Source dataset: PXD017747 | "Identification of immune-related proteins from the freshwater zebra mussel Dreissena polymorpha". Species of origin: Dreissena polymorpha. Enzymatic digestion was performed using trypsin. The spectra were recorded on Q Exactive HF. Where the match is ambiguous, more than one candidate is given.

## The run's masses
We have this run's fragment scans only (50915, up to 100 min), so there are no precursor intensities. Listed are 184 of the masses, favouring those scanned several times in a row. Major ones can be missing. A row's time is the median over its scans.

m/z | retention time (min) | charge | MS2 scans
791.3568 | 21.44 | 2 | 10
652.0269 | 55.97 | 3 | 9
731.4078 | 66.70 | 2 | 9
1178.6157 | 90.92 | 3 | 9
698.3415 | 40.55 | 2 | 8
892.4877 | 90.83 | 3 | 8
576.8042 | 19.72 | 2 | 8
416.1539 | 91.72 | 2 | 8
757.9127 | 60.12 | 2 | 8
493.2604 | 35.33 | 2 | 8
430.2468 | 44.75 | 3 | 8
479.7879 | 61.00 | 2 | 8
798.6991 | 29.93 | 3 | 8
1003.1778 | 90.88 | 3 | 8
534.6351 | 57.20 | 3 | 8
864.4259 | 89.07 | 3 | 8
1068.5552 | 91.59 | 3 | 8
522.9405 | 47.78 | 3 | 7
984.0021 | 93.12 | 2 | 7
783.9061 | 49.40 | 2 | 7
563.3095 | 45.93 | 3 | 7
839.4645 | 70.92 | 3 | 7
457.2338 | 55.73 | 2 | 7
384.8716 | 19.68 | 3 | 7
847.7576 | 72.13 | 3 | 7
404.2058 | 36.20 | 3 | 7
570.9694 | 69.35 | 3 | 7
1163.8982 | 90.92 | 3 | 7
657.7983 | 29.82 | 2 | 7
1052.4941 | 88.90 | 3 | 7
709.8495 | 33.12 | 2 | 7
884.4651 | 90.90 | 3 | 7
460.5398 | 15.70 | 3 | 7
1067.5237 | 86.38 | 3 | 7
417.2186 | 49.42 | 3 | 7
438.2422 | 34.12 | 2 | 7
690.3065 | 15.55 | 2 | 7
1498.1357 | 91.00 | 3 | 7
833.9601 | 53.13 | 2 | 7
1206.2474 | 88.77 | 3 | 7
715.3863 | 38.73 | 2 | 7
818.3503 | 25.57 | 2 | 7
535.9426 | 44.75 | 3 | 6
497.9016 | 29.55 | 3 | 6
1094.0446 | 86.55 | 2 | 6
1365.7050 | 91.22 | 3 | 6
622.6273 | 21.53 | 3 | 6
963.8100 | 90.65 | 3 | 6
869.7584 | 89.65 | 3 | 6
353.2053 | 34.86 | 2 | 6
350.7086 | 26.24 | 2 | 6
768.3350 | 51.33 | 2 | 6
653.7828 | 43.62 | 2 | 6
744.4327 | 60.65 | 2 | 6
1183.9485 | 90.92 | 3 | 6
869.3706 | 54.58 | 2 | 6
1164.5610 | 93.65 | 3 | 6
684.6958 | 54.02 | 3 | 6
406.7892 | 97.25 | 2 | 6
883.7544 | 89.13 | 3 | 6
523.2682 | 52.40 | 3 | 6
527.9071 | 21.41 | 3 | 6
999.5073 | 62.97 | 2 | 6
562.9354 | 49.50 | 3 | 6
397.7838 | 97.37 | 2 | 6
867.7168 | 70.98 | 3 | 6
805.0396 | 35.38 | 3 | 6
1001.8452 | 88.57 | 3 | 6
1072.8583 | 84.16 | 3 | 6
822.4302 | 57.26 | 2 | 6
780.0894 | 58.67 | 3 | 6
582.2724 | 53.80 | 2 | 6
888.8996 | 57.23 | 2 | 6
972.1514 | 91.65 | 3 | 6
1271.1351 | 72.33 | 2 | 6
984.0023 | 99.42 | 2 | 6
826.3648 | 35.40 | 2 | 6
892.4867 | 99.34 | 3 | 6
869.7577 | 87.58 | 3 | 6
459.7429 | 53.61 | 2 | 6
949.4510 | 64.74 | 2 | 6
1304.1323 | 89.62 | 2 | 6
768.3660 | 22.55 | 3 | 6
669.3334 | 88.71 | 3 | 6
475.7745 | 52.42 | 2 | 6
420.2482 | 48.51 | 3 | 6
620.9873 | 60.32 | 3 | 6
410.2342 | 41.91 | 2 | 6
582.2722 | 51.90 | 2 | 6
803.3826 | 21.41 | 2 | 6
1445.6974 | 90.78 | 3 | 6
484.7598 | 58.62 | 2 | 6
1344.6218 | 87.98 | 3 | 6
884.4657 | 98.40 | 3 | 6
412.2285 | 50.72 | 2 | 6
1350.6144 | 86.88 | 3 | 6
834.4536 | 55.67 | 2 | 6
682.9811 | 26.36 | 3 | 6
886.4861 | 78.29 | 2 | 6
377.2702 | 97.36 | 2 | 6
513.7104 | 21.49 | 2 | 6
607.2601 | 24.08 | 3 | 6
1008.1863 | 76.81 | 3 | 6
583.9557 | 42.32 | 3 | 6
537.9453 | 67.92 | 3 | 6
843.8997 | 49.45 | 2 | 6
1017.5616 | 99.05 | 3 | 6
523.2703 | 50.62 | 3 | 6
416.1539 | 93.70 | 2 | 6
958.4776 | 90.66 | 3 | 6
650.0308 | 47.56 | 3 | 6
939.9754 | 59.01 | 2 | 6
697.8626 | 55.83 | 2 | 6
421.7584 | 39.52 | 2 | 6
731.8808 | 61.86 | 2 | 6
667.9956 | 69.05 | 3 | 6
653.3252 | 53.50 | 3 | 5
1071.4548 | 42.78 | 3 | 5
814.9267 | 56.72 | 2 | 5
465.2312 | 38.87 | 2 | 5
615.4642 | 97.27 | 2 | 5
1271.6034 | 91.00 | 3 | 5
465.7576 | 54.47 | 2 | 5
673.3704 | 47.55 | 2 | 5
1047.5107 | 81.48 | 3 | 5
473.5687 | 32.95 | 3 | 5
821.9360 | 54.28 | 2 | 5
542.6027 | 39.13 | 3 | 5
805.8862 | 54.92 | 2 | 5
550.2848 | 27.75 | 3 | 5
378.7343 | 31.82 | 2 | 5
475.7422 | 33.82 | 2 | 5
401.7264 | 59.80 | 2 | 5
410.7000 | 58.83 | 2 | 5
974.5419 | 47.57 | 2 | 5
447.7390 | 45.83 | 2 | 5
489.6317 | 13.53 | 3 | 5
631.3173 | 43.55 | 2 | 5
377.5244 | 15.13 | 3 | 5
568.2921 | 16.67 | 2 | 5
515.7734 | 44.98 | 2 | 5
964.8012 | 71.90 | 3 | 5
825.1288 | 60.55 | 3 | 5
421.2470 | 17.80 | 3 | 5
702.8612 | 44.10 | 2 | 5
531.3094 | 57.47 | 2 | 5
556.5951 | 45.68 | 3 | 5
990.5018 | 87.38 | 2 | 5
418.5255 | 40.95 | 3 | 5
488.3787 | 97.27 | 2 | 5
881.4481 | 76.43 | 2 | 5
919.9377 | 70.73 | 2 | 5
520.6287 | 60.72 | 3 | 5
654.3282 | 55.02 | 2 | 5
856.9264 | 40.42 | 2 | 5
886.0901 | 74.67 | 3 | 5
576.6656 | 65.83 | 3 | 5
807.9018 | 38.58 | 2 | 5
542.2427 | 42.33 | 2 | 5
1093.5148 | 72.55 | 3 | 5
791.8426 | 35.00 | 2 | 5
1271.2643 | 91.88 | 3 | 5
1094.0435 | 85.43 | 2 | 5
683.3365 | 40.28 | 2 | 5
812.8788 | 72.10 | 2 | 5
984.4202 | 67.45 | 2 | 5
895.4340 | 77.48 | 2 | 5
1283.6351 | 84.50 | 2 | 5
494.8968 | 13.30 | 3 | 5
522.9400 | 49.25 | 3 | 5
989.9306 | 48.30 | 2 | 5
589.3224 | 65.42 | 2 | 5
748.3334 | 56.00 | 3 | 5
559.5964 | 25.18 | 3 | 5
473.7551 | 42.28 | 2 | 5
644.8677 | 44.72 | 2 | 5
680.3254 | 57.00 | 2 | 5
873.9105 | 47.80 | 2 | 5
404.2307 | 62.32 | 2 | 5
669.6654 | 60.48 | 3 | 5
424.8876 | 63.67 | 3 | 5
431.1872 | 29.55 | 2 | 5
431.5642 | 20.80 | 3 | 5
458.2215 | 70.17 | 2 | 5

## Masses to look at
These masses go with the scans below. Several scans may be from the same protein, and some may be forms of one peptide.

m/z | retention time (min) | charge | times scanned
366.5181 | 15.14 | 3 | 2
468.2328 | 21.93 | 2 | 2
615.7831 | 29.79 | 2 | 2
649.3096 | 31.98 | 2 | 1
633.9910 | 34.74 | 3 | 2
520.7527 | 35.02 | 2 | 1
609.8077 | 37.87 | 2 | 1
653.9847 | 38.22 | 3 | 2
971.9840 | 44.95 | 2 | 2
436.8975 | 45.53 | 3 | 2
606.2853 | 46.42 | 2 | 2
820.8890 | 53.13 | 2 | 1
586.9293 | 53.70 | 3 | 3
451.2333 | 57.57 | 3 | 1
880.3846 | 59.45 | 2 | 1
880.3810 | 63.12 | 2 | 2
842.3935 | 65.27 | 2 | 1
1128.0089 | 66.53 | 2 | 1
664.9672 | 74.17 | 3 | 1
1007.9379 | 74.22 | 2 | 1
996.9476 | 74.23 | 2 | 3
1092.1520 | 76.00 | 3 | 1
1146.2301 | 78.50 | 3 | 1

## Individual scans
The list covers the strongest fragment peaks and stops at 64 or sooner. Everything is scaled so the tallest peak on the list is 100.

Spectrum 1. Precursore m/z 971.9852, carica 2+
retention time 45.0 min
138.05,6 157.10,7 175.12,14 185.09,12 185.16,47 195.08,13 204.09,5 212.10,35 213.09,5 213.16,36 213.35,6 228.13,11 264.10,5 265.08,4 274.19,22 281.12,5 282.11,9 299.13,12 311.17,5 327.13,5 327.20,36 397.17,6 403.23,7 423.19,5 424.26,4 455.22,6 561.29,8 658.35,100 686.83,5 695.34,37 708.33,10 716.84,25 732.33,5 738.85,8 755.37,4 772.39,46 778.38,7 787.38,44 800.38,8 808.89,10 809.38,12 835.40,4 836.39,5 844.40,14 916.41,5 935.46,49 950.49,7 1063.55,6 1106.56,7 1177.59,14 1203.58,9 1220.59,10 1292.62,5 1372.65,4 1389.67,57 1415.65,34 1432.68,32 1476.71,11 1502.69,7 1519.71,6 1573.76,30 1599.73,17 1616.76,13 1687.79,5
Labelled peaks: [(175.12, "y1"), (274.19, "y2"), (403.23, "y3"), (561.29, "y5"), (658.35, "y6"), (772.39, "y7"), (935.46, "y8"), (1106.56, "y9"), (1220.59, "y10"), (1432.68, "y12"), (716.84, "y12++"), (1519.71, "y13"), (1616.76, "y14"), (808.89, "y14++"), (213.16, "b2"), (327.20, "b3"), (424.26, "b4"), (835.40, "b15++"), (755.37, "y7-NH3"), (1203.58, "y10-NH3"), (1415.65, "y12-NH3"), (708.33, "y12-NH3++"), (1502.69, "y13-NH3"), (1599.73, "y14-NH3"), (800.38, "y14-NH3++"), (185.16, "a2"), (157.10, "internal PS-CO"), (185.09, "internal PS"), (212.10, "internal NP"), (213.09, "internal PD"), (228.13, "internal IN"), (281.12, "internal NPS-H2O"), (299.13, "internal NPS"), (327.13, "internal PDN"), (397.17, "internal PSPD"), (809.38, "y14++ isotope")]
Putative peptide: VINPSPDNK[+43.0058]YNPGTEVR
ID confidence: 0.75
Source protein: Sushi, von Willebrand factor type A, EGF and pentraxin domain-containing protein 1 (DPMN_082738, A0A9D3Y9T2), if the peptide is right

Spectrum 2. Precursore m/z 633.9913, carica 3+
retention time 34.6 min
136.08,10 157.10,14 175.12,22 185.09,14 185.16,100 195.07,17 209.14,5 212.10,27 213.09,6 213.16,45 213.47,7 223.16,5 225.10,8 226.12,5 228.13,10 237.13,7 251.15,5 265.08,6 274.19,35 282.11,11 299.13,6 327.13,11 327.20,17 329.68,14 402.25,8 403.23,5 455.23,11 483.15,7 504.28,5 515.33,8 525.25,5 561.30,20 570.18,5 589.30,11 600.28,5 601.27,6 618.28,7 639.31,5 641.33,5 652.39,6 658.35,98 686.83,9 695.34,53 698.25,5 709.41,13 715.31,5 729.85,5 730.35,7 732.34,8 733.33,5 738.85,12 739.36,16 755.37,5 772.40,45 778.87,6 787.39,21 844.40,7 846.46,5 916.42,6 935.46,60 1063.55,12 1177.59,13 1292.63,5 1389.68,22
Labelled peaks: [(175.12, "y1"), (274.19, "y2"), (403.23, "y3"), (504.28, "y4"), (561.30, "y5"), (658.35, "y6"), (329.68, "y6++"), (772.40, "y7"), (935.46, "y8"), (1063.55, "y9"), (1177.59, "y10"), (589.30, "y10++"), (1292.63, "y11"), (1389.68, "y12"), (695.34, "y12++"), (738.85, "y13++"), (787.39, "y14++"), (525.25, "y14+++"), (844.40, "y15++"), (213.16, "b2"), (327.20, "b3"), (641.33, "y6-NH3"), (755.37, "y7-NH3"), (686.83, "y12-NH3++"), (729.85, "y13-H2O++"), (730.35, "y13-NH3++"), (778.87, "y14-NH3++"), (185.16, "a2"), (157.10, "internal PS-CO"), (185.09, "internal PS"), (212.10, "internal NP"), (213.09, "internal PD"), (228.13, "internal IN"), (299.13, "internal NPS"), (327.13, "internal PDN"), (455.23, "internal PDNK"), (639.31, "internal PSPDNK"), (732.34, "internal PDNKYN"), (136.08, "imm(Y)"), (739.36, "y13++ isotope")]
Putative peptide: VINPSPDNKYNPGTEVR
ID confidence: 0.99
Source protein: Sushi, von Willebrand factor type A, EGF and pentraxin domain-containing protein 1 (DPMN_082738, A0A9D3Y9T2)

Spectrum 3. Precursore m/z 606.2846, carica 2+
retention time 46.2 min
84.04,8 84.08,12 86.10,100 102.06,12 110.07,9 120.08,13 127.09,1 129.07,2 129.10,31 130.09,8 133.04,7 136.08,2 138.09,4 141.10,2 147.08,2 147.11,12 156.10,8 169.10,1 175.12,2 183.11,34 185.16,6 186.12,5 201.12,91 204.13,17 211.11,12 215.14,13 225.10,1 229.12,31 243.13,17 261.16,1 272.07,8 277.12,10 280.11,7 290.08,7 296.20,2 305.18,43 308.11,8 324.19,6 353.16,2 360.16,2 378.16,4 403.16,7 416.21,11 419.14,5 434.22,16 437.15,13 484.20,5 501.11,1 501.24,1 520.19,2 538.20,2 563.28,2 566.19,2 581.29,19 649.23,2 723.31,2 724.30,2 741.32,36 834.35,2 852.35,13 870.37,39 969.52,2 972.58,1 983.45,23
Labelled peaks: [(147.11, "y1"), (204.13, "y2"), (305.18, "y3"), (434.22, "y4"), (581.29, "y5"), (741.32, "y6"), (870.37, "y7"), (983.45, "y8"), (229.12, "b2"), (129.10, "y1-H2O"), (130.09, "y1-NH3"), (186.12, "y2-H2O"), (416.21, "y4-H2O"), (563.28, "y5-H2O"), (723.31, "y6-H2O"), (724.30, "y6-NH3"), (852.35, "y7-H2O"), (211.11, "b2-H2O"), (324.19, "b3-H2O"), (102.06, "a1"), (201.12, "a2"), (215.14, "internal IE-CO"), (243.13, "internal IE"), (272.07, "internal EC[+57.0215]-H2O"), (277.12, "internal FE"), (280.11, "internal C[+57.0215]F-CO"), (290.08, "internal EC[+57.0215]"), (308.11, "internal C[+57.0215]F"), (360.16, "internal FET-H2O"), (378.16, "internal FET"), (403.16, "internal IEC[+57.0215]"), (419.14, "internal EC[+57.0215]F-H2O"), (437.15, "internal EC[+57.0215]F"), (538.20, "internal C[+57.0215]FET"), (566.19, "internal EC[+57.0215]FE"), (84.04, "imm(E-H2O)"), (84.08, "imm(K-NH3)"), (86.10, "imm(L/I)"), (120.08, "imm(F)"), (133.04, "imm(C(cam))")]
Putative peptide: EVIEC[+57.0215]FETGK
ID confidence: 0.99
Source protein: Sushi, von Willebrand factor type A, EGF and pentraxin domain-containing protein 1 (DPMN_082738, A0A9D3Y9T2)

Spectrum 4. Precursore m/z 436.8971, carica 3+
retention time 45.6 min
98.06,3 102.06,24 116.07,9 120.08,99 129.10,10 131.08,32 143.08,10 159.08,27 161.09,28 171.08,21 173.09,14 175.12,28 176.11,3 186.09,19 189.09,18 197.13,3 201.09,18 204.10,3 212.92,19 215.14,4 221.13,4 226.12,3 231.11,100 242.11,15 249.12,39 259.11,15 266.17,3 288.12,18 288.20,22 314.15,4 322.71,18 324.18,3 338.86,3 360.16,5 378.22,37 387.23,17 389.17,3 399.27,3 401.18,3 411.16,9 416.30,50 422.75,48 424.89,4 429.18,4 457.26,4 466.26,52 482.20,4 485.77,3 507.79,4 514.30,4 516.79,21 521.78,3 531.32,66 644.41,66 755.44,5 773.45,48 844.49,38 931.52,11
Labelled peaks: [(175.12, "y1"), (288.20, "y2"), (416.30, "y3"), (531.32, "y4"), (266.17, "y4++"), (644.41, "y5"), (322.71, "y5++"), (773.45, "y6"), (387.23, "y6++"), (844.49, "y7"), (422.75, "y7++"), (931.52, "y8"), (466.26, "y8++"), (516.79, "y9++"), (399.27, "y3-NH3"), (514.30, "y4-NH3"), (755.44, "y6-H2O"), (378.22, "y6-H2O++"), (457.26, "y8-H2O++"), (507.79, "y9-H2O++"), (259.11, "b2-H2O"), (360.16, "b3-H2O"), (102.06, "a1"), (249.12, "a2"), (131.08, "internal SA-CO"), (159.08, "internal SA"), (161.09, "internal TS-CO"), (171.08, "internal TS-H2O"), (173.09, "internal AE-CO"), (189.09, "internal TS"), (201.09, "internal AE"), (288.12, "internal SAE"), (389.17, "internal TSAE"), (120.08, "imm(F)")]
Putative peptide: EFTSAEIDKLR
ID confidence: 0.99
Source protein: Sushi, von Willebrand factor type A, EGF and pentraxin domain-containing protein 1 (DPMN_082738, A0A9D3Y9T2)

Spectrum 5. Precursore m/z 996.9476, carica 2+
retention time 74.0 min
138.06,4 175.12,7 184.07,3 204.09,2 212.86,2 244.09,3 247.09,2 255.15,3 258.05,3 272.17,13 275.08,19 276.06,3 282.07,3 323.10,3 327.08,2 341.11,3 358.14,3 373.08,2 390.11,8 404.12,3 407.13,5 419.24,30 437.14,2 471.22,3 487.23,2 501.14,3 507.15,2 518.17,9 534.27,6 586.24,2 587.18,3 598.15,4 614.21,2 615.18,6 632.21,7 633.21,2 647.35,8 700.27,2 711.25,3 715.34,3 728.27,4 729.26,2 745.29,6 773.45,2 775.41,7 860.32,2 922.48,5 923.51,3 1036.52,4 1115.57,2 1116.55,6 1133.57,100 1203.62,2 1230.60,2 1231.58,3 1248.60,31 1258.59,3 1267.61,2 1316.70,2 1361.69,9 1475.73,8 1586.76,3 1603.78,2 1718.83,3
Labelled peaks: [(175.12, "y1"), (272.17, "y2"), (419.24, "y3"), (534.27, "y4"), (647.35, "y5"), (775.41, "y6"), (922.48, "y7"), (1036.52, "y8"), (1133.57, "y9"), (1248.60, "y10"), (1361.69, "y11"), (1475.73, "y12"), (1603.78, "y13"), (1718.83, "y14"), (275.08, "b2"), (390.11, "b3"), (518.17, "b4"), (632.21, "b5"), (745.29, "b6"), (860.32, "b7"), (255.15, "y2-NH3"), (1115.57, "y9-H2O"), (1116.55, "y9-NH3"), (1230.60, "y10-H2O"), (1231.58, "y10-NH3"), (1586.76, "y13-NH3"), (258.05, "b2-NH3"), (373.08, "b3-NH3"), (501.14, "b4-NH3"), (615.18, "b5-NH3"), (728.27, "b6-NH3"), (247.09, "a2"), (244.09, "internal DQ"), (358.14, "internal DQN"), (404.12, "internal C[+57.0215]DQ"), (471.22, "internal DQNI"), (487.23, "internal PNFQ"), (715.34, "internal PNFQLD")]
Putative peptide: NC[+57.0215]DQNIDPNFQLDFPR
ID confidence: 0.99
Source protein: Sushi, von Willebrand factor type A, EGF and pentraxin domain-containing protein 1 (DPMN_082738, A0A9D3Y9T2)

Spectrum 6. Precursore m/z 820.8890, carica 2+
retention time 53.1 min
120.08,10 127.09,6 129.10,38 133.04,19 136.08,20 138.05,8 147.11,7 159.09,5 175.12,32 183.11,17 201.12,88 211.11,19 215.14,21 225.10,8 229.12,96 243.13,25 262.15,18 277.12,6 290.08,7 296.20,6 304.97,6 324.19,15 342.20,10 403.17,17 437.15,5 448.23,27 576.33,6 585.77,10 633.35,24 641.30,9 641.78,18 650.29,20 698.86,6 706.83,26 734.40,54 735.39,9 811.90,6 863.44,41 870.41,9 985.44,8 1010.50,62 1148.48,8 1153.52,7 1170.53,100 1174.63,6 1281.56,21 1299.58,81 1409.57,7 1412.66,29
Compared with scan 3, the neutral mass is about 429.21 Da heavier. The peaks in common include scan 3's b2. Moved by the same mass: scan 3's y1 to 576.33 (y4 here), y2 to 633.35 (y5 here), y3 to 734.40 (y6 here), y4 to 863.44 (y7 here), y5 to 1010.50 (y8 here).
Labelled peaks: [(175.12, "y1"), (262.15, "y2"), (448.23, "y3"), (576.33, "y4"), (633.35, "y5"), (734.40, "y6"), (863.44, "y7"), (1010.50, "y8"), (1170.53, "y9"), (585.77, "y9++"), (1299.58, "y10"), (650.29, "y10++"), (1412.66, "y11"), (706.83, "y11++"), (229.12, "b2"), (342.20, "b3"), (1281.56, "y10-H2O"), (641.78, "y10-NH3++"), (211.11, "b2-H2O"), (324.19, "b3-H2O"), (201.12, "a2"), (215.14, "internal IE-CO"), (243.13, "internal IE"), (277.12, "internal FE"), (290.08, "internal EC[+57.0215]"), (403.17, "internal IEC[+57.0215]"), (437.15, "internal EC[+57.0215]F"), (120.08, "imm(F)"), (133.04, "imm(C(cam))"), (159.09, "imm(W)")]
Putative peptide: EVIEC[+57.0215]FETGKWSR
ID confidence: 0.99
Source protein: Sushi, von Willebrand factor type A, EGF and pentraxin domain-containing protein 1 (DPMN_082738, A0A9D3Y9T2)

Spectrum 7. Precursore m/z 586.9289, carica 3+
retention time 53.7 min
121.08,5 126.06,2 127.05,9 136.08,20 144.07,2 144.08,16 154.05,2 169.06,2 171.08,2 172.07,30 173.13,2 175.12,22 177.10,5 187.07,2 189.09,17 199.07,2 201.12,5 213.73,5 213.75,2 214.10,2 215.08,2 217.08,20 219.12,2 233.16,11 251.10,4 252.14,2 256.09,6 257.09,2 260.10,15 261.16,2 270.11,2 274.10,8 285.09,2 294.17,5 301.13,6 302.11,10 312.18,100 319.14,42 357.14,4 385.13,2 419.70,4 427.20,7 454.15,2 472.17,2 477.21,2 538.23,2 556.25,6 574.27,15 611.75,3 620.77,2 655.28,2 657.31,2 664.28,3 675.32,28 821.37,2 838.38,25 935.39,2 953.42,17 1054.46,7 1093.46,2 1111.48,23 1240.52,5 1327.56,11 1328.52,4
Labelled peaks: [(175.12, "y1"), (312.18, "y2"), (427.20, "y3"), (574.27, "y4"), (675.32, "y5"), (838.38, "y6"), (419.70, "y6++"), (953.42, "y7"), (477.21, "y7++"), (1054.46, "y8"), (1111.48, "y9"), (556.25, "y9++"), (1240.52, "y10"), (620.77, "y10++"), (1327.56, "y11"), (664.28, "y11++"), (172.07, "b2"), (319.14, "b3"), (294.17, "y2-H2O"), (657.31, "y5-H2O"), (935.39, "y7-H2O"), (1093.46, "y9-H2O"), (611.75, "y10-H2O++"), (655.28, "y11-H2O++"), (301.13, "b3-H2O"), (302.11, "b3-NH3"), (144.08, "a2"), (169.06, "internal EG-H2O"), (173.13, "internal IS-CO"), (187.07, "internal EG"), (189.09, "internal SE-CO"), (199.07, "internal SE-H2O"), (201.12, "internal IS"), (217.08, "internal SE"), (233.16, "internal FI-CO"), (261.16, "internal FI"), (136.08, "imm(Y)")]
Putative peptide: NGFISEGTDYTFDHR
ID confidence: 0.99
Source protein: Sushi, von Willebrand factor type A, EGF and pentraxin domain-containing protein 1 (DPMN_082738, A0A9D3Y9T2)

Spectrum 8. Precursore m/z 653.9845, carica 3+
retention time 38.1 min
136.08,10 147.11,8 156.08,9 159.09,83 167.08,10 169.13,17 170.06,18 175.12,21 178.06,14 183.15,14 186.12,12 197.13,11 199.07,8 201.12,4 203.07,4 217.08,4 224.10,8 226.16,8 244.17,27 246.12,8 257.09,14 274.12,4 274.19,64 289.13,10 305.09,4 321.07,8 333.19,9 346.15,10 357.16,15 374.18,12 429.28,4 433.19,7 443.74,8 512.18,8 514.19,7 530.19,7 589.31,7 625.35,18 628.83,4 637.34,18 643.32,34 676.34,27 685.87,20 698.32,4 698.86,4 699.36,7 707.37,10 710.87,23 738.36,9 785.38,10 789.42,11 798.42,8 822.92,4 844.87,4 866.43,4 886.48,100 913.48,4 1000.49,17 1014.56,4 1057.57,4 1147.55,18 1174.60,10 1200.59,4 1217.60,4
Labelled peaks: [(147.11, "y1"), (244.17, "y2"), (429.28, "y4"), (589.31, "y5"), (676.34, "y6"), (789.42, "y7"), (886.48, "y8"), (443.74, "y8++"), (1057.57, "y9"), (1217.60, "y10"), (707.37, "y12++"), (274.12, "b2"), (226.16, "y2-H2O"), (1200.59, "y10-NH3"), (698.86, "y12-NH3++"), (246.12, "a2"), (305.09, "internal SC[+57.0215]G"), (346.15, "internal C[+57.0215]GK"), (357.16, "internal PVC[+57.0215]"), (433.19, "internal SC[+57.0215]GK"), (643.32, "internal PISC[+57.0215]GK"), (159.09, "imm(W)")]
Putative peptide: WSGSEPVC[+57.0215]K[+43.0058]PISC[+57.0215]GKPK
ID confidence: 0.70
Source protein: Sushi, von Willebrand factor type A, EGF and pentraxin domain-containing protein 1 (DPMN_082738, A0A9D3Y9T2), if the peptide is right

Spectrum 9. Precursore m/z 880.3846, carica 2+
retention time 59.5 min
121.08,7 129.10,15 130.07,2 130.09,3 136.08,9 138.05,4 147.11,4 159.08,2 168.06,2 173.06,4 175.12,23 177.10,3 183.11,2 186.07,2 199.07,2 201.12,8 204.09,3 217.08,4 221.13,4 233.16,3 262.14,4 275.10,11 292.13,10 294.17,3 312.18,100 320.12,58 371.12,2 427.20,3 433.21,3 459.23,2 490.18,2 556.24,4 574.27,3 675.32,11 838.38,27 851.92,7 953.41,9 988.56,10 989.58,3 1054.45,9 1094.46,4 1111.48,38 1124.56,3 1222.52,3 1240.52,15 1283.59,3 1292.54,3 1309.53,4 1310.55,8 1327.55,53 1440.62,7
Compared with scan 7, this peptide measures about 0.99 Da heavier. Recurring here: scan 7's y5, y6, y7, y8, y9, y9++, y10 and y11. Shifted by that mass: that scan's b2 to 173.06, b3 to 320.12.
Labelled peaks: [(175.12, "y1"), (312.18, "y2"), (427.20, "y3"), (574.27, "y4"), (675.32, "y5"), (838.38, "y6"), (953.41, "y7"), (1054.45, "y8"), (1111.48, "y9"), (556.24, "y9++"), (1240.52, "y10"), (1327.55, "y11"), (1440.62, "y12"), (173.06, "b2"), (320.12, "b3"), (433.21, "b4"), (294.17, "y2-H2O"), (1094.46, "y9-NH3"), (1222.52, "y10-H2O"), (1309.53, "y11-H2O"), (292.13, "a3"), (159.08, "internal GT"), (183.11, "internal IS-H2O"), (199.07, "internal SE-H2O"), (201.12, "internal IS"), (217.08, "internal SE"), (136.08, "imm(Y)")]
Putative peptide: N[+0.9840]GFISEGTDYTFDHR
ID confidence: 0.98
Source protein: Sushi, von Willebrand factor type A, EGF and pentraxin domain-containing protein 1 (DPMN_082738, A0A9D3Y9T2)

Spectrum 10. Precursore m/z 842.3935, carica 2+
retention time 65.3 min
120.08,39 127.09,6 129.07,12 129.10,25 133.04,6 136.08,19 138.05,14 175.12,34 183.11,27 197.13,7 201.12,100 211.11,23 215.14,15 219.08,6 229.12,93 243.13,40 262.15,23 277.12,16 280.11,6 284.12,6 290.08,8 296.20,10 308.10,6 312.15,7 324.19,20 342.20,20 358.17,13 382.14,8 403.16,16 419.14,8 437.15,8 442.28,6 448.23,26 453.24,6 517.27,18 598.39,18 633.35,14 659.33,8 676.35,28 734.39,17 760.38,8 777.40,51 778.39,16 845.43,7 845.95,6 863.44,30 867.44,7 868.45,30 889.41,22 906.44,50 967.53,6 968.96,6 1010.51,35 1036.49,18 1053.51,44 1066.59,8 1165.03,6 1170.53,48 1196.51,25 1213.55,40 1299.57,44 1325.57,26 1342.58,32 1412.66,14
Relative to scan 6, this peptide measures about 43.01 Da heavier. Shared peaks include that scan's b2, b3, y1, y2 and y3. Moved by the same mass: that scan's y5 to 676.35, y6 to 777.40, y7 to 906.44, y8 to 1053.51, y9 to 1213.55.
Labelled peaks: [(175.12, "y1"), (262.15, "y2"), (448.23, "y3"), (676.35, "y5"), (777.40, "y6"), (906.44, "y7"), (1053.51, "y8"), (1213.55, "y9"), (1342.58, "y10"), (229.12, "b2"), (342.20, "b3"), (659.33, "y5-NH3"), (760.38, "y6-NH3"), (889.41, "y7-NH3"), (1036.49, "y8-NH3"), (1196.51, "y9-NH3"), (1325.57, "y10-NH3"), (211.11, "b2-H2O"), (324.19, "b3-H2O"), (453.24, "b4-H2O"), (201.12, "a2"), (215.14, "internal IE-CO"), (243.13, "internal IE"), (277.12, "internal FE"), (280.11, "internal C[+57.0215]F-CO"), (290.08, "internal EC[+57.0215]"), (308.10, "internal C[+57.0215]F"), (403.16, "internal IEC[+57.0215]"), (419.14, "internal EC[+57.0215]F-H2O"), (437.15, "internal EC[+57.0215]F"), (120.08, "imm(F)"), (133.04, "imm(C(cam))")]
Putative peptide: EVIEC[+57.0215]FETGK[+43.0058]WSR
ID confidence: 0.90
Source protein: Sushi, von Willebrand factor type A, EGF and pentraxin domain-containing protein 1 (DPMN_082738, A0A9D3Y9T2)

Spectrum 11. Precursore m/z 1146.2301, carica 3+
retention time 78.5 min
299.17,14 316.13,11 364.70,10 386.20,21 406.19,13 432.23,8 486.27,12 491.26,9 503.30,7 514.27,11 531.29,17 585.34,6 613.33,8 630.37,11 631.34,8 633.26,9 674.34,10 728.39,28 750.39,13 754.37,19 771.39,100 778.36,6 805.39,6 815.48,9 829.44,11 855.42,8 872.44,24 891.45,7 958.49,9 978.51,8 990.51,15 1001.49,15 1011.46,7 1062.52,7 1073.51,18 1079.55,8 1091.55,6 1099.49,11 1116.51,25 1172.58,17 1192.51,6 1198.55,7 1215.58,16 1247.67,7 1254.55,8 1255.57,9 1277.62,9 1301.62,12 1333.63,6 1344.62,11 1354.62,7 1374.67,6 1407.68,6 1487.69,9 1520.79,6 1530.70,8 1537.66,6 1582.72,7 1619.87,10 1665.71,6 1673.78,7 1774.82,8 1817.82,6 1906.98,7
Labelled peaks: [(406.19, "y3"), (674.34, "y5"), (771.39, "y6"), (386.20, "y6++"), (872.44, "y7"), (1001.49, "y8"), (1116.51, "y9"), (1215.58, "y10"), (1344.62, "y11"), (1530.70, "y12"), (1817.82, "y15"), (531.29, "b5"), (630.37, "b6"), (815.48, "b8"), (1247.67, "b12"), (1520.79, "b14"), (1619.87, "b15"), (1906.98, "b18"), (1333.63, "b24++"), (754.37, "y6-NH3"), (855.42, "y7-NH3"), (1099.49, "y9-NH3"), (1198.55, "y10-NH3"), (514.27, "b5-NH3"), (613.33, "b6-NH3"), (503.30, "a5"), (316.13, "internal EW"), (432.23, "internal GFNL")]
Putative peptide: VGFNLVGKPTSFC[+57.0215]LVTGEWEVDETPPK[+43.0058]C[+57.0215]AR
ID confidence: 0.90
Source protein: Sushi, von Willebrand factor type A, EGF and pentraxin domain-containing protein 1 (DPMN_082738, A0A9D3Y9T2)

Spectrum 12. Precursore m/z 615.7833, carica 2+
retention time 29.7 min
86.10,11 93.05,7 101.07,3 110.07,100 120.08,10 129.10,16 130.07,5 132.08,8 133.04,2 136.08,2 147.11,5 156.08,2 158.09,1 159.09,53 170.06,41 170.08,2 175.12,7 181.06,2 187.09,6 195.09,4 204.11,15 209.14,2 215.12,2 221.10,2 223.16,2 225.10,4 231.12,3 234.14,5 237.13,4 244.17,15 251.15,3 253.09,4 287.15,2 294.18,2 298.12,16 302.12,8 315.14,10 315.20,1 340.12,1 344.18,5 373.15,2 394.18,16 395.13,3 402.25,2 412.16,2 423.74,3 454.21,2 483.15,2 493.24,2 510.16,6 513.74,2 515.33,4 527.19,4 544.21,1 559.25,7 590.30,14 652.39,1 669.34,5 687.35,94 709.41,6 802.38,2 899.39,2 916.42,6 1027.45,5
Labelled peaks: [(147.11, "y1"), (234.14, "y2"), (394.18, "y3"), (493.24, "y4"), (590.30, "y5"), (687.35, "y6"), (344.18, "y6++"), (802.38, "y7"), (916.42, "y8"), (315.14, "b2"), (544.21, "b4"), (129.10, "y1-H2O"), (669.34, "y6-H2O"), (899.39, "y8-NH3"), (1027.45, "y9-NH3"), (513.74, "y9-H2O++"), (298.12, "b2-NH3"), (412.16, "b3-NH3"), (527.19, "b4-NH3"), (287.15, "a2"), (294.18, "internal PPV"), (454.21, "internal PPVC[+57.0215]"), (101.07, "imm(Q)"), (133.04, "imm(C(cam))"), (159.09, "imm(W)")]
Putative peptide: WQNDPPVC[+57.0215]SK
ID confidence: 0.99
Source protein: Sushi, von Willebrand factor type A, EGF and pentraxin domain-containing protein 1 (DPMN_082738, A0A9D3Y9T2)

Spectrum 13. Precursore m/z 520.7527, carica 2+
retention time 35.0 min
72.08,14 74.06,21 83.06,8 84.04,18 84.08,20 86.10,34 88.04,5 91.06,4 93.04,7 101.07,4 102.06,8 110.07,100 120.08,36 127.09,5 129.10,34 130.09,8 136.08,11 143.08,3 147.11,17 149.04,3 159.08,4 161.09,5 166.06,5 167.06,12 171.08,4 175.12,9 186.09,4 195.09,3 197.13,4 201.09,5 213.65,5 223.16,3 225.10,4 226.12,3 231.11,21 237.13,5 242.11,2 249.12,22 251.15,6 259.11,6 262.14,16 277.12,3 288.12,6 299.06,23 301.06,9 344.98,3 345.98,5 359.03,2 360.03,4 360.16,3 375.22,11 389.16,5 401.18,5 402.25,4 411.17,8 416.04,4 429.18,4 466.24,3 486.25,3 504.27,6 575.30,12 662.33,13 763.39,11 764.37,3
Labelled peaks: [(147.11, "y1"), (262.14, "y2"), (375.22, "y3"), (504.27, "y4"), (575.30, "y5"), (662.33, "y6"), (763.39, "y7"), (277.12, "b2"), (129.10, "y1-H2O"), (130.09, "y1-NH3"), (486.25, "y4-H2O"), (259.11, "b2-H2O"), (360.16, "b3-H2O"), (102.06, "a1"), (249.12, "a2"), (288.12, "internal SAE"), (389.16, "internal TSAE"), (74.06, "imm(T)"), (84.04, "imm(E-H2O)"), (84.08, "imm(K-NH3)"), (86.10, "imm(L/I)"), (88.04, "imm(D)"), (120.08, "imm(F)")]
Putative peptide: EFTSAEIDK picked at isotope +1
ID confidence: 0.99
Source protein: Sushi, von Willebrand factor type A, EGF and pentraxin domain-containing protein 1 (DPMN_082738, A0A9D3Y9T2)

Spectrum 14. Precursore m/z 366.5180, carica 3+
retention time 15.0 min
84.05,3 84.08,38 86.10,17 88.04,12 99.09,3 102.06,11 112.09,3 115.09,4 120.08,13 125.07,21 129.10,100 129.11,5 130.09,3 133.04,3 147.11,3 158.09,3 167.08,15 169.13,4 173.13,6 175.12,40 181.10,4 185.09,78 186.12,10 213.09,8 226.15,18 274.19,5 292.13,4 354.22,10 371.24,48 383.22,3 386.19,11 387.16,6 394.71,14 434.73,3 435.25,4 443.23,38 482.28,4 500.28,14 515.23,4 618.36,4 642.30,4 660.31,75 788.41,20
Labelled peaks: [(175.12, "y1"), (274.19, "y2"), (371.24, "y3"), (186.12, "y3++"), (500.28, "y4"), (660.31, "y5"), (788.41, "y6"), (394.71, "y6++"), (443.23, "y7++"), (213.09, "b2"), (158.09, "y1-NH3"), (354.22, "y3-NH3"), (482.28, "y4-H2O"), (642.30, "y5-H2O"), (386.19, "y6-NH3++"), (292.13, "b3-H2O"), (88.04, "a1"), (185.09, "a2"), (226.15, "internal PK"), (515.23, "internal PKC[+57.0215]E"), (84.05, "imm(E-H2O)"), (84.08, "imm(K-NH3)"), (102.06, "imm(E)"), (112.09, "imm(R-NH3)"), (129.11, "imm(R)"), (133.04, "imm(C(cam))")]
Putative peptide: DPPKC[+57.0215]EPVR
ID confidence: 0.99
Source protein: Sushi, von Willebrand factor type A, EGF and pentraxin domain-containing protein 1 (DPMN_082738, A0A9D3Y9T2)

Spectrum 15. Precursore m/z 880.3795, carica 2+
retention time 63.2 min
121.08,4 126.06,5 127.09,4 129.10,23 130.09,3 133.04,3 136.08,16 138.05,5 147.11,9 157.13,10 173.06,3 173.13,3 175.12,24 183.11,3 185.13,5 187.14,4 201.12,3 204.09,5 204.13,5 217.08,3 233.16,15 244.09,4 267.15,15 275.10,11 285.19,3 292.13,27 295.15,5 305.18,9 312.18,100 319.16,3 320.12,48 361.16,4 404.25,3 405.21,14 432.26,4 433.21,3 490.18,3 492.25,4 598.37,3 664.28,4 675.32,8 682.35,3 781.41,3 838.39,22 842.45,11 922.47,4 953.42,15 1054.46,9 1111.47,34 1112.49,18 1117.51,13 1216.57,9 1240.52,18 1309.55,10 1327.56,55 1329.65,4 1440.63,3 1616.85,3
The same precursor as scan 9, but 4 min later. Recurring here: that scan's y5, y6, y7, y8, y9, y10, y11 and y12.
Labelled peaks: [(175.12, "y1"), (312.18, "y2"), (675.32, "y5"), (838.39, "y6"), (953.42, "y7"), (1054.46, "y8"), (1111.47, "y9"), (1240.52, "y10"), (1327.56, "y11"), (664.28, "y11++"), (1440.63, "y12"), (173.06, "b2"), (320.12, "b3"), (433.21, "b4"), (295.15, "y2-NH3"), (1309.55, "y11-H2O"), (292.13, "a3"), (405.21, "a4"), (173.13, "internal IS-CO"), (183.11, "internal IS-H2O"), (201.12, "internal IS"), (217.08, "internal SE"), (136.08, "imm(Y)")]
Putative peptide: N[+0.9840]GFISEGTDYTFDHR
ID confidence: 0.95
Source protein: Sushi, von Willebrand factor type A, EGF and pentraxin domain-containing protein 1 (DPMN_082738, A0A9D3Y9T2)

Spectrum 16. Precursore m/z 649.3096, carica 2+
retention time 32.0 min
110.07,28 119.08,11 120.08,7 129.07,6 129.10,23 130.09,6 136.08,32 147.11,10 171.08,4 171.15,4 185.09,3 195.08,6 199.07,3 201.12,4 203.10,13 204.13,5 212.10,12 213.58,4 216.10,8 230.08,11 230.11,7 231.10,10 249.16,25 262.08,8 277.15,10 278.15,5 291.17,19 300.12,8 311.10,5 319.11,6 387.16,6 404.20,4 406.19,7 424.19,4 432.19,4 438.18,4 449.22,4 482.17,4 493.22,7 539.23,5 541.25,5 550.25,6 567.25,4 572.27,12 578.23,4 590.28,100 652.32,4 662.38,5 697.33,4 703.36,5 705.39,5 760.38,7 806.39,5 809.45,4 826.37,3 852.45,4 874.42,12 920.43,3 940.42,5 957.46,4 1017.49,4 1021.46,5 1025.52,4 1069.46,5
Labelled peaks: [(147.11, "y1"), (204.13, "y2"), (291.17, "y3"), (406.19, "y4"), (493.22, "y5"), (590.28, "y6"), (703.36, "y7"), (760.38, "y8"), (874.42, "y9"), (1021.46, "y10"), (277.15, "b2"), (424.19, "b3"), (129.10, "y1-H2O"), (130.09, "y1-NH3"), (572.27, "y6-H2O"), (957.46, "y10-CH4SO"), (578.23, "b5-NH3"), (249.16, "a2"), (185.09, "internal PS"), (262.08, "internal M[+15.9949]N"), (300.12, "internal PSD"), (311.10, "internal YM[+15.9949]"), (319.11, "internal M[+15.9949]NG"), (432.19, "internal M[+15.9949]NGI"), (482.17, "internal YM[+15.9949]NG"), (136.08, "imm(Y)")]
Putative peptide: IYM[+15.9949]NGIPSDSGK
ID confidence: 0.99
Source protein: Sushi, von Willebrand factor type A, EGF and pentraxin domain-containing protein 1 (DPMN_082738, A0A9D3Y9T2)

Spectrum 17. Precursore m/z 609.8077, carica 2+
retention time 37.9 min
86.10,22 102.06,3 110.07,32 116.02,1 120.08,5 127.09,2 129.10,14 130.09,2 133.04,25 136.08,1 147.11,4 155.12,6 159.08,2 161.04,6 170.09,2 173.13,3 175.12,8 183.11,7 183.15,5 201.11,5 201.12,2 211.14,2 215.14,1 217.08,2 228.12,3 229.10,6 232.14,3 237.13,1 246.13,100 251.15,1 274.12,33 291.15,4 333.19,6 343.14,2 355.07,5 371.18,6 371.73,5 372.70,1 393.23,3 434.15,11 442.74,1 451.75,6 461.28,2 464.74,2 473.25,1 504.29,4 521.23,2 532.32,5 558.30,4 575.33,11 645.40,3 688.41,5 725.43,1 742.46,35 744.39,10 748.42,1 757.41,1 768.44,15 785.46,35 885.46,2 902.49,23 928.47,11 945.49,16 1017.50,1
Labelled peaks: [(175.12, "y1"), (232.14, "y2"), (333.19, "y3"), (504.29, "y4"), (575.33, "y5"), (688.41, "y6"), (785.46, "y7"), (393.23, "y7++"), (945.49, "y8"), (473.25, "y8++"), (274.12, "b2"), (434.15, "b3"), (558.30, "y5-NH3"), (768.44, "y7-NH3"), (928.47, "y8-NH3"), (464.74, "y8-NH3++"), (133.04, "a1"), (246.13, "a2"), (159.08, "internal TG"), (183.15, "internal PI-CO"), (211.14, "internal PI"), (371.18, "internal IC[+57.0215]P"), (86.10, "imm(L/I)")]
Putative peptide: C[+57.0215]IC[+57.0215]PIAK[+43.0058]TGR
ID confidence: 0.85
Source protein: Sushi, von Willebrand factor type A, EGF and pentraxin domain-containing protein 1 (DPMN_082738, A0A9D3Y9T2)

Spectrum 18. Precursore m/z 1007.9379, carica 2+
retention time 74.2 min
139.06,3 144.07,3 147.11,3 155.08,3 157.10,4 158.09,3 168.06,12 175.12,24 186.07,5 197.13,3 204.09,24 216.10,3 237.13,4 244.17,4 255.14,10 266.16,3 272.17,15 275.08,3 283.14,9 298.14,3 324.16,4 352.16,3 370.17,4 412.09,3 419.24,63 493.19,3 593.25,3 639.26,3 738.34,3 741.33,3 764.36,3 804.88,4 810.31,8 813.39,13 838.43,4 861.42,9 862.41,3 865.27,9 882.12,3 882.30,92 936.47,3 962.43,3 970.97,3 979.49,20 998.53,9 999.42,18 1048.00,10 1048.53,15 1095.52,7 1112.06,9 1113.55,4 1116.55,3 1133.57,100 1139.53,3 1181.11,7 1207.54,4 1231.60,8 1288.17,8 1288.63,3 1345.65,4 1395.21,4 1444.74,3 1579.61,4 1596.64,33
Labelled peaks: [(175.12, "y1"), (272.17, "y2"), (419.24, "y3"), (1133.57, "y9"), (275.08, "b2"), (412.09, "b3"), (882.30, "b7"), (1596.64, "b13"), (158.09, "y1-NH3"), (255.14, "y2-NH3"), (1116.55, "y9-NH3"), (865.27, "b7-NH3"), (1579.61, "b13-NH3"), (999.42, "p-NH3++")]
Putative peptide: NC[+57.0215]DQNIDPNFQLDFPR and a sodium ion in place of a proton (+21.982 Da), position not fixed by the fragments
ID confidence: 0.40
Source protein: Sushi, von Willebrand factor type A, EGF and pentraxin domain-containing protein 1 (DPMN_082738, A0A9D3Y9T2), if the peptide is right

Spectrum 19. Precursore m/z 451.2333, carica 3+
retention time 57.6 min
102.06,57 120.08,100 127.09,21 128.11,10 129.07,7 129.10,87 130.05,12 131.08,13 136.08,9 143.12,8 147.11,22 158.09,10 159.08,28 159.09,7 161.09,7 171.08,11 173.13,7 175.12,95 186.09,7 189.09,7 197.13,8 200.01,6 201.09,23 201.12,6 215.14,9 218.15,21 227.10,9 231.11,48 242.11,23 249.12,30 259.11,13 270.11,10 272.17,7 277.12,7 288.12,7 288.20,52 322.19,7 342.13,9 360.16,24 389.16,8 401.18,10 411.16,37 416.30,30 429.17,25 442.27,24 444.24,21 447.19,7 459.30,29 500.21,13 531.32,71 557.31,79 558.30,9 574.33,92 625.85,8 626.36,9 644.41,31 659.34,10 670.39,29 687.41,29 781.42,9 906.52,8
Relative to scan 4, this peptide measures about 43.01 Da heavier. The peaks in common include scan 4's y1 and y2. Moved by the same mass, divided by the ion's charge: that scan's y3 to 459.30, y4 to 574.33, y5 to 687.41, y7++ to 444.24.
Labelled peaks: [(175.12, "y1"), (288.20, "y2"), (459.30, "y3"), (574.33, "y4"), (687.41, "y5"), (444.24, "y7++"), (277.12, "b2"), (158.09, "y1-NH3"), (442.27, "y3-NH3"), (557.31, "y4-NH3"), (670.39, "y5-NH3"), (259.11, "b2-H2O"), (360.16, "b3-H2O"), (447.19, "b4-H2O"), (102.06, "a1"), (249.12, "a2"), (131.08, "internal SA-CO"), (159.08, "internal SA"), (201.09, "internal AE"), (270.11, "internal SAE-H2O"), (288.12, "internal SAE"), (389.16, "internal TSAE"), (120.08, "imm(F)")]
Putative peptide: EFTSAEIDK[+43.0058]LR
ID confidence: 0.90
Source protein: Sushi, von Willebrand factor type A, EGF and pentraxin domain-containing protein 1 (DPMN_082738, A0A9D3Y9T2)

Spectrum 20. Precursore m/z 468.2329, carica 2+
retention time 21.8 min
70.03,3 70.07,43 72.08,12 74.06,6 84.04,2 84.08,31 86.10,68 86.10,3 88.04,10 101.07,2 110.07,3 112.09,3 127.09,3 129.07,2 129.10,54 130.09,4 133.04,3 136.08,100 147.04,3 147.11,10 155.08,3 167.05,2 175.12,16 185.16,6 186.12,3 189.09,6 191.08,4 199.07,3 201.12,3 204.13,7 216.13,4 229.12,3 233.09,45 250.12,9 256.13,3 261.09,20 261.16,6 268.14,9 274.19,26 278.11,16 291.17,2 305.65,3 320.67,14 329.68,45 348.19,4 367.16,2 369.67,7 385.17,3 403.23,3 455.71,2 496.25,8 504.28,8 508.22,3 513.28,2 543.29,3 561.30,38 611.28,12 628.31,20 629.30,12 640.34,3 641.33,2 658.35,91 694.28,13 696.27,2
Compared with scan 2, the neutral mass is about 964.50 Da lighter. Shared peaks include scan 2's y1, y2, y3, y4, y5, y6 and y6++.
Labelled peaks: [(175.12, "y1"), (274.19, "y2"), (403.23, "y3"), (504.28, "y4"), (561.30, "y5"), (658.35, "y6"), (329.68, "y6++"), (278.11, "b2"), (543.29, "y5-H2O"), (640.34, "y6-H2O"), (641.33, "y6-NH3"), (320.67, "y6-H2O++"), (261.09, "b2-NH3"), (250.12, "a2"), (127.09, "internal PG-CO"), (155.08, "internal PG"), (201.12, "internal EV-CO"), (229.12, "internal EV"), (256.13, "internal PGT"), (385.17, "internal PGTE"), (70.07, "imm(P)"), (72.08, "imm(V)"), (74.06, "imm(T)"), (84.04, "imm(E-H2O)"), (112.09, "imm(R-NH3)"), (136.08, "imm(Y)")]
Putative peptide: YNPGTEVR
ID confidence: 0.99
Source protein: Sushi, von Willebrand factor type A, EGF and pentraxin domain-containing protein 1 (DPMN_082738, A0A9D3Y9T2)

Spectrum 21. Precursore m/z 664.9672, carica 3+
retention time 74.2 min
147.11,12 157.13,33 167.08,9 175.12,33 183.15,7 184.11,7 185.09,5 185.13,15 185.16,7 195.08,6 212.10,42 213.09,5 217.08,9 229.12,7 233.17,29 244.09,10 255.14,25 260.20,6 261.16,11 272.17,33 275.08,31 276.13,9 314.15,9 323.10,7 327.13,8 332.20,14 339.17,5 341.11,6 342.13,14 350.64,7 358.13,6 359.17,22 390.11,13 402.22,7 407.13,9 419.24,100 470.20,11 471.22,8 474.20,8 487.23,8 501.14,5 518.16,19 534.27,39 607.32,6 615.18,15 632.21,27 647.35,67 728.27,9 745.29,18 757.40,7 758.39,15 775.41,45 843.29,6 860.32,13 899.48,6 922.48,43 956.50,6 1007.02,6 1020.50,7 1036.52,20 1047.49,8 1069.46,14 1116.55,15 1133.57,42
The same neutral mass as scan 5, at another charge and at about the same time. Recurring here: scan 5's y2, y3, y4, y5, y6, y7, y8 and y9.
Labelled peaks: [(175.12, "y1"), (272.17, "y2"), (419.24, "y3"), (534.27, "y4"), (647.35, "y5"), (775.41, "y6"), (922.48, "y7"), (1036.52, "y8"), (1133.57, "y9"), (275.08, "b2"), (390.11, "b3"), (518.16, "b4"), (632.21, "b5"), (745.29, "b6"), (860.32, "b7"), (255.14, "y2-NH3"), (402.22, "y3-NH3"), (757.40, "y6-H2O"), (758.39, "y6-NH3"), (1116.55, "y9-NH3"), (501.14, "b4-NH3"), (615.18, "b5-NH3"), (728.27, "b6-NH3"), (843.29, "b7-NH3"), (184.11, "internal PN-CO"), (185.09, "internal DP-CO"), (212.10, "internal PN"), (213.09, "internal DP"), (229.12, "internal ID"), (244.09, "internal DQ"), (276.13, "internal FQ"), (327.13, "internal DPN"), (358.13, "internal DQN"), (359.17, "internal PNF"), (471.22, "internal DQNI"), (474.20, "internal DPNF"), (487.23, "internal PNFQ")]
Putative peptide: NC[+57.0215]DQNIDPNFQLDFPR
ID confidence: 0.99
Source protein: Sushi, von Willebrand factor type A, EGF and pentraxin domain-containing protein 1 (DPMN_082738, A0A9D3Y9T2)

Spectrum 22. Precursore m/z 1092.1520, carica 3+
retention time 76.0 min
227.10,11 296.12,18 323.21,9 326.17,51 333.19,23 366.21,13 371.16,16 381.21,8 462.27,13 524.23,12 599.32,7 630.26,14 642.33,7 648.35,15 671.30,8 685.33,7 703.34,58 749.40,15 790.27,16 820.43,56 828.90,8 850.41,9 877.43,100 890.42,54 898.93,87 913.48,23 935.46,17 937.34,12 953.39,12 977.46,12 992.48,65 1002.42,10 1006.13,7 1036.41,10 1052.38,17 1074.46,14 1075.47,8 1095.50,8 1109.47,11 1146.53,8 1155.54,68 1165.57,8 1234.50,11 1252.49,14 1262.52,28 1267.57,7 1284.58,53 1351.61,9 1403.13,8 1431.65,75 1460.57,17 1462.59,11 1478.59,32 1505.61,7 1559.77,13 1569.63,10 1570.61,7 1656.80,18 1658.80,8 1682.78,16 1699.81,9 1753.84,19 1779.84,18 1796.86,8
Labelled peaks: [(462.27, "y4"), (648.35, "y5"), (749.40, "y6"), (820.43, "y7"), (935.46, "y8"), (992.48, "y9"), (1155.54, "y10"), (1284.58, "y11"), (1431.65, "y12"), (1699.81, "y14"), (850.41, "y14++"), (1796.86, "y15"), (898.93, "y15++"), (1252.49, "b10"), (1478.59, "b12"), (1267.57, "y11-NH3"), (1682.78, "y14-NH3"), (1779.84, "y15-NH3"), (890.42, "y15-NH3++"), (296.12, "b3-H2O"), (524.23, "b5-H2O"), (1074.46, "b9-H2O"), (227.10, "internal PE"), (326.17, "internal PID"), (366.21, "internal PPK[+43.0058]"), (642.33, "internal PPK[+43.0058]FE")]
Putative peptide: ESPIDFC[+57.0215]KDC[+57.0215]PEPPK[+43.0058]FEYGDATWSSLR
ID confidence: 0.40
Source protein: Sushi, von Willebrand factor type A, EGF and pentraxin domain-containing protein 1 (DPMN_082738, A0A9D3Y9T2), if the peptide is right

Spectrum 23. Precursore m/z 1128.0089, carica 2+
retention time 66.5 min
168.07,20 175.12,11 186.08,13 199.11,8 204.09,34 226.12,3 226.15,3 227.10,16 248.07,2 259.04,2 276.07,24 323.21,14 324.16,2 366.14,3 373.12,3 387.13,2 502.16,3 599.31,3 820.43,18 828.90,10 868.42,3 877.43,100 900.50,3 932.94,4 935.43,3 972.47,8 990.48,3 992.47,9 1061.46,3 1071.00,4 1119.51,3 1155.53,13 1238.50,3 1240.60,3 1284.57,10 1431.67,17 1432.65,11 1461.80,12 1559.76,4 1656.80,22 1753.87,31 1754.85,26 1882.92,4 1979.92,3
Labelled peaks: [(175.12, "y1"), (820.43, "y7"), (992.47, "y9"), (1155.53, "y10"), (1284.57, "y11"), (1431.67, "y12"), (1559.76, "y13"), (1656.80, "y14"), (828.90, "y14++"), (1753.87, "y15"), (877.43, "y15++"), (1882.92, "y16"), (1979.92, "y17"), (990.48, "y17++"), (276.07, "b2"), (373.12, "b3"), (502.16, "b4"), (868.42, "y15-H2O++"), (932.94, "y16-H2O++"), (248.07, "a2"), (1119.51, "p-NH3++"), (199.11, "internal PE-CO"), (226.15, "internal PK"), (227.10, "internal PE"), (323.21, "internal PPK"), (387.13, "internal C[+57.0215]PE")]
Putative peptide: DC[+57.0215]PEPPKFEYGDATWSSLR
ID confidence: 0.99
Source protein: Sushi, von Willebrand factor type A, EGF and pentraxin domain-containing protein 1 (DPMN_082738, A0A9D3Y9T2)

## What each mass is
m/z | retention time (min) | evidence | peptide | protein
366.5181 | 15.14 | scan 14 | DPPKC[+57.0215]EPVR | Sushi, von Willebrand factor type A, EGF and pentraxin domain-containing protein 1 (A0A9D3Y9T2)
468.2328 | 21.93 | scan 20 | YNPGTEVR | Sushi, von Willebrand factor type A, EGF and pentraxin domain-containing protein 1 (A0A9D3Y9T2)
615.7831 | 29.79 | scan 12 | WQNDPPVC[+57.0215]SK | Sushi, von Willebrand factor type A, EGF and pentraxin domain-containing protein 1 (A0A9D3Y9T2)
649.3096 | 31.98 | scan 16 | IYM[+15.9949]NGIPSDSGK | Sushi, von Willebrand factor type A, EGF and pentraxin domain-containing protein 1 (A0A9D3Y9T2)
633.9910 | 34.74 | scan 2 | VINPSPDNKYNPGTEVR | Sushi, von Willebrand factor type A, EGF and pentraxin domain-containing protein 1 (A0A9D3Y9T2)
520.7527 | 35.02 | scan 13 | EFTSAEIDK picked at isotope +1 | Sushi, von Willebrand factor type A, EGF and pentraxin domain-containing protein 1 (A0A9D3Y9T2)
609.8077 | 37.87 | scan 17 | C[+57.0215]IC[+57.0215]PIAK[+43.0058]TGR | Sushi, von Willebrand factor type A, EGF and pentraxin domain-containing protein 1 (A0A9D3Y9T2)
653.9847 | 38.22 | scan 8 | WSGSEPVC[+57.0215]K[+43.0058]PISC[+57.0215]GKPK (uncertain) | Sushi, von Willebrand factor type A, EGF and pentraxin domain-containing protein 1 (A0A9D3Y9T2), if the peptide is right
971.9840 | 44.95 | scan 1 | VINPSPDNK[+43.0058]YNPGTEVR (uncertain) | Sushi, von Willebrand factor type A, EGF and pentraxin domain-containing protein 1 (A0A9D3Y9T2), if the peptide is right
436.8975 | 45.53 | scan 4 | EFTSAEIDKLR | Sushi, von Willebrand factor type A, EGF and pentraxin domain-containing protein 1 (A0A9D3Y9T2)
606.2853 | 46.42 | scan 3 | EVIEC[+57.0215]FETGK | Sushi, von Willebrand factor type A, EGF and pentraxin domain-containing protein 1 (A0A9D3Y9T2)
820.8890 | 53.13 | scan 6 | EVIEC[+57.0215]FETGKWSR | Sushi, von Willebrand factor type A, EGF and pentraxin domain-containing protein 1 (A0A9D3Y9T2)
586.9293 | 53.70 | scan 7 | NGFISEGTDYTFDHR | Sushi, von Willebrand factor type A, EGF and pentraxin domain-containing protein 1 (A0A9D3Y9T2)
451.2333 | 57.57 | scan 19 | EFTSAEIDK[+43.0058]LR | Sushi, von Willebrand factor type A, EGF and pentraxin domain-containing protein 1 (A0A9D3Y9T2)
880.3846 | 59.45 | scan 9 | N[+0.9840]GFISEGTDYTFDHR | Sushi, von Willebrand factor type A, EGF and pentraxin domain-containing protein 1 (A0A9D3Y9T2)
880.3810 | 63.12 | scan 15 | N[+0.9840]GFISEGTDYTFDHR | Sushi, von Willebrand factor type A, EGF and pentraxin domain-containing protein 1 (A0A9D3Y9T2)
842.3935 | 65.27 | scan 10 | EVIEC[+57.0215]FETGK[+43.0058]WSR | Sushi, von Willebrand factor type A, EGF and pentraxin domain-containing protein 1 (A0A9D3Y9T2)
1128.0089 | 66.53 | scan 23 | DC[+57.0215]PEPPKFEYGDATWSSLR | Sushi, von Willebrand factor type A, EGF and pentraxin domain-containing protein 1 (A0A9D3Y9T2)
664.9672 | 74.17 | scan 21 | NC[+57.0215]DQNIDPNFQLDFPR | Sushi, von Willebrand factor type A, EGF and pentraxin domain-containing protein 1 (A0A9D3Y9T2)
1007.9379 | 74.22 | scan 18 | NC[+57.0215]DQNIDPNFQLDFPR, carrying a sodium ion in place of a proton (+21.982 Da) at an undetermined site (only a guess) | Sushi, von Willebrand factor type A, EGF and pentraxin domain-containing protein 1 (A0A9D3Y9T2), if the peptide is right
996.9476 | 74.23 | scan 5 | NC[+57.0215]DQNIDPNFQLDFPR | Sushi, von Willebrand factor type A, EGF and pentraxin domain-containing protein 1 (A0A9D3Y9T2)
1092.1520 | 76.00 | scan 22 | ESPIDFC[+57.0215]KDC[+57.0215]PEPPK[+43.0058]FEYGDATWSSLR (only a guess) | Sushi, von Willebrand factor type A, EGF and pentraxin domain-containing protein 1 (A0A9D3Y9T2), if the peptide is right
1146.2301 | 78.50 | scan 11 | VGFNLVGKPTSFC[+57.0215]LVTGEWEVDETPPK[+43.0058]C[+57.0215]AR | Sushi, von Willebrand factor type A, EGF and pentraxin domain-containing protein 1 (A0A9D3Y9T2)

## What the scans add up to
- Scans 2, 3, 4, 5, 6, 7, 9, 10, 11, 12, 13, 14, 15, 16, 17, 19, 20, 21 and 23: 14 peptides of Sushi, von Willebrand factor type A, EGF and pentraxin domain-containing protein 1 (DPMN_082738, A0A9D3Y9T2). These scans cover residues 1377-1402, 1494-1505, 1551-1561, 1595-1613, 1624-1653, 1664-1678, 1726-1742, 1881-1902 and 2010-2019 of its 3661 residues. Scans 1, 8, 18 and 22 may belong here too.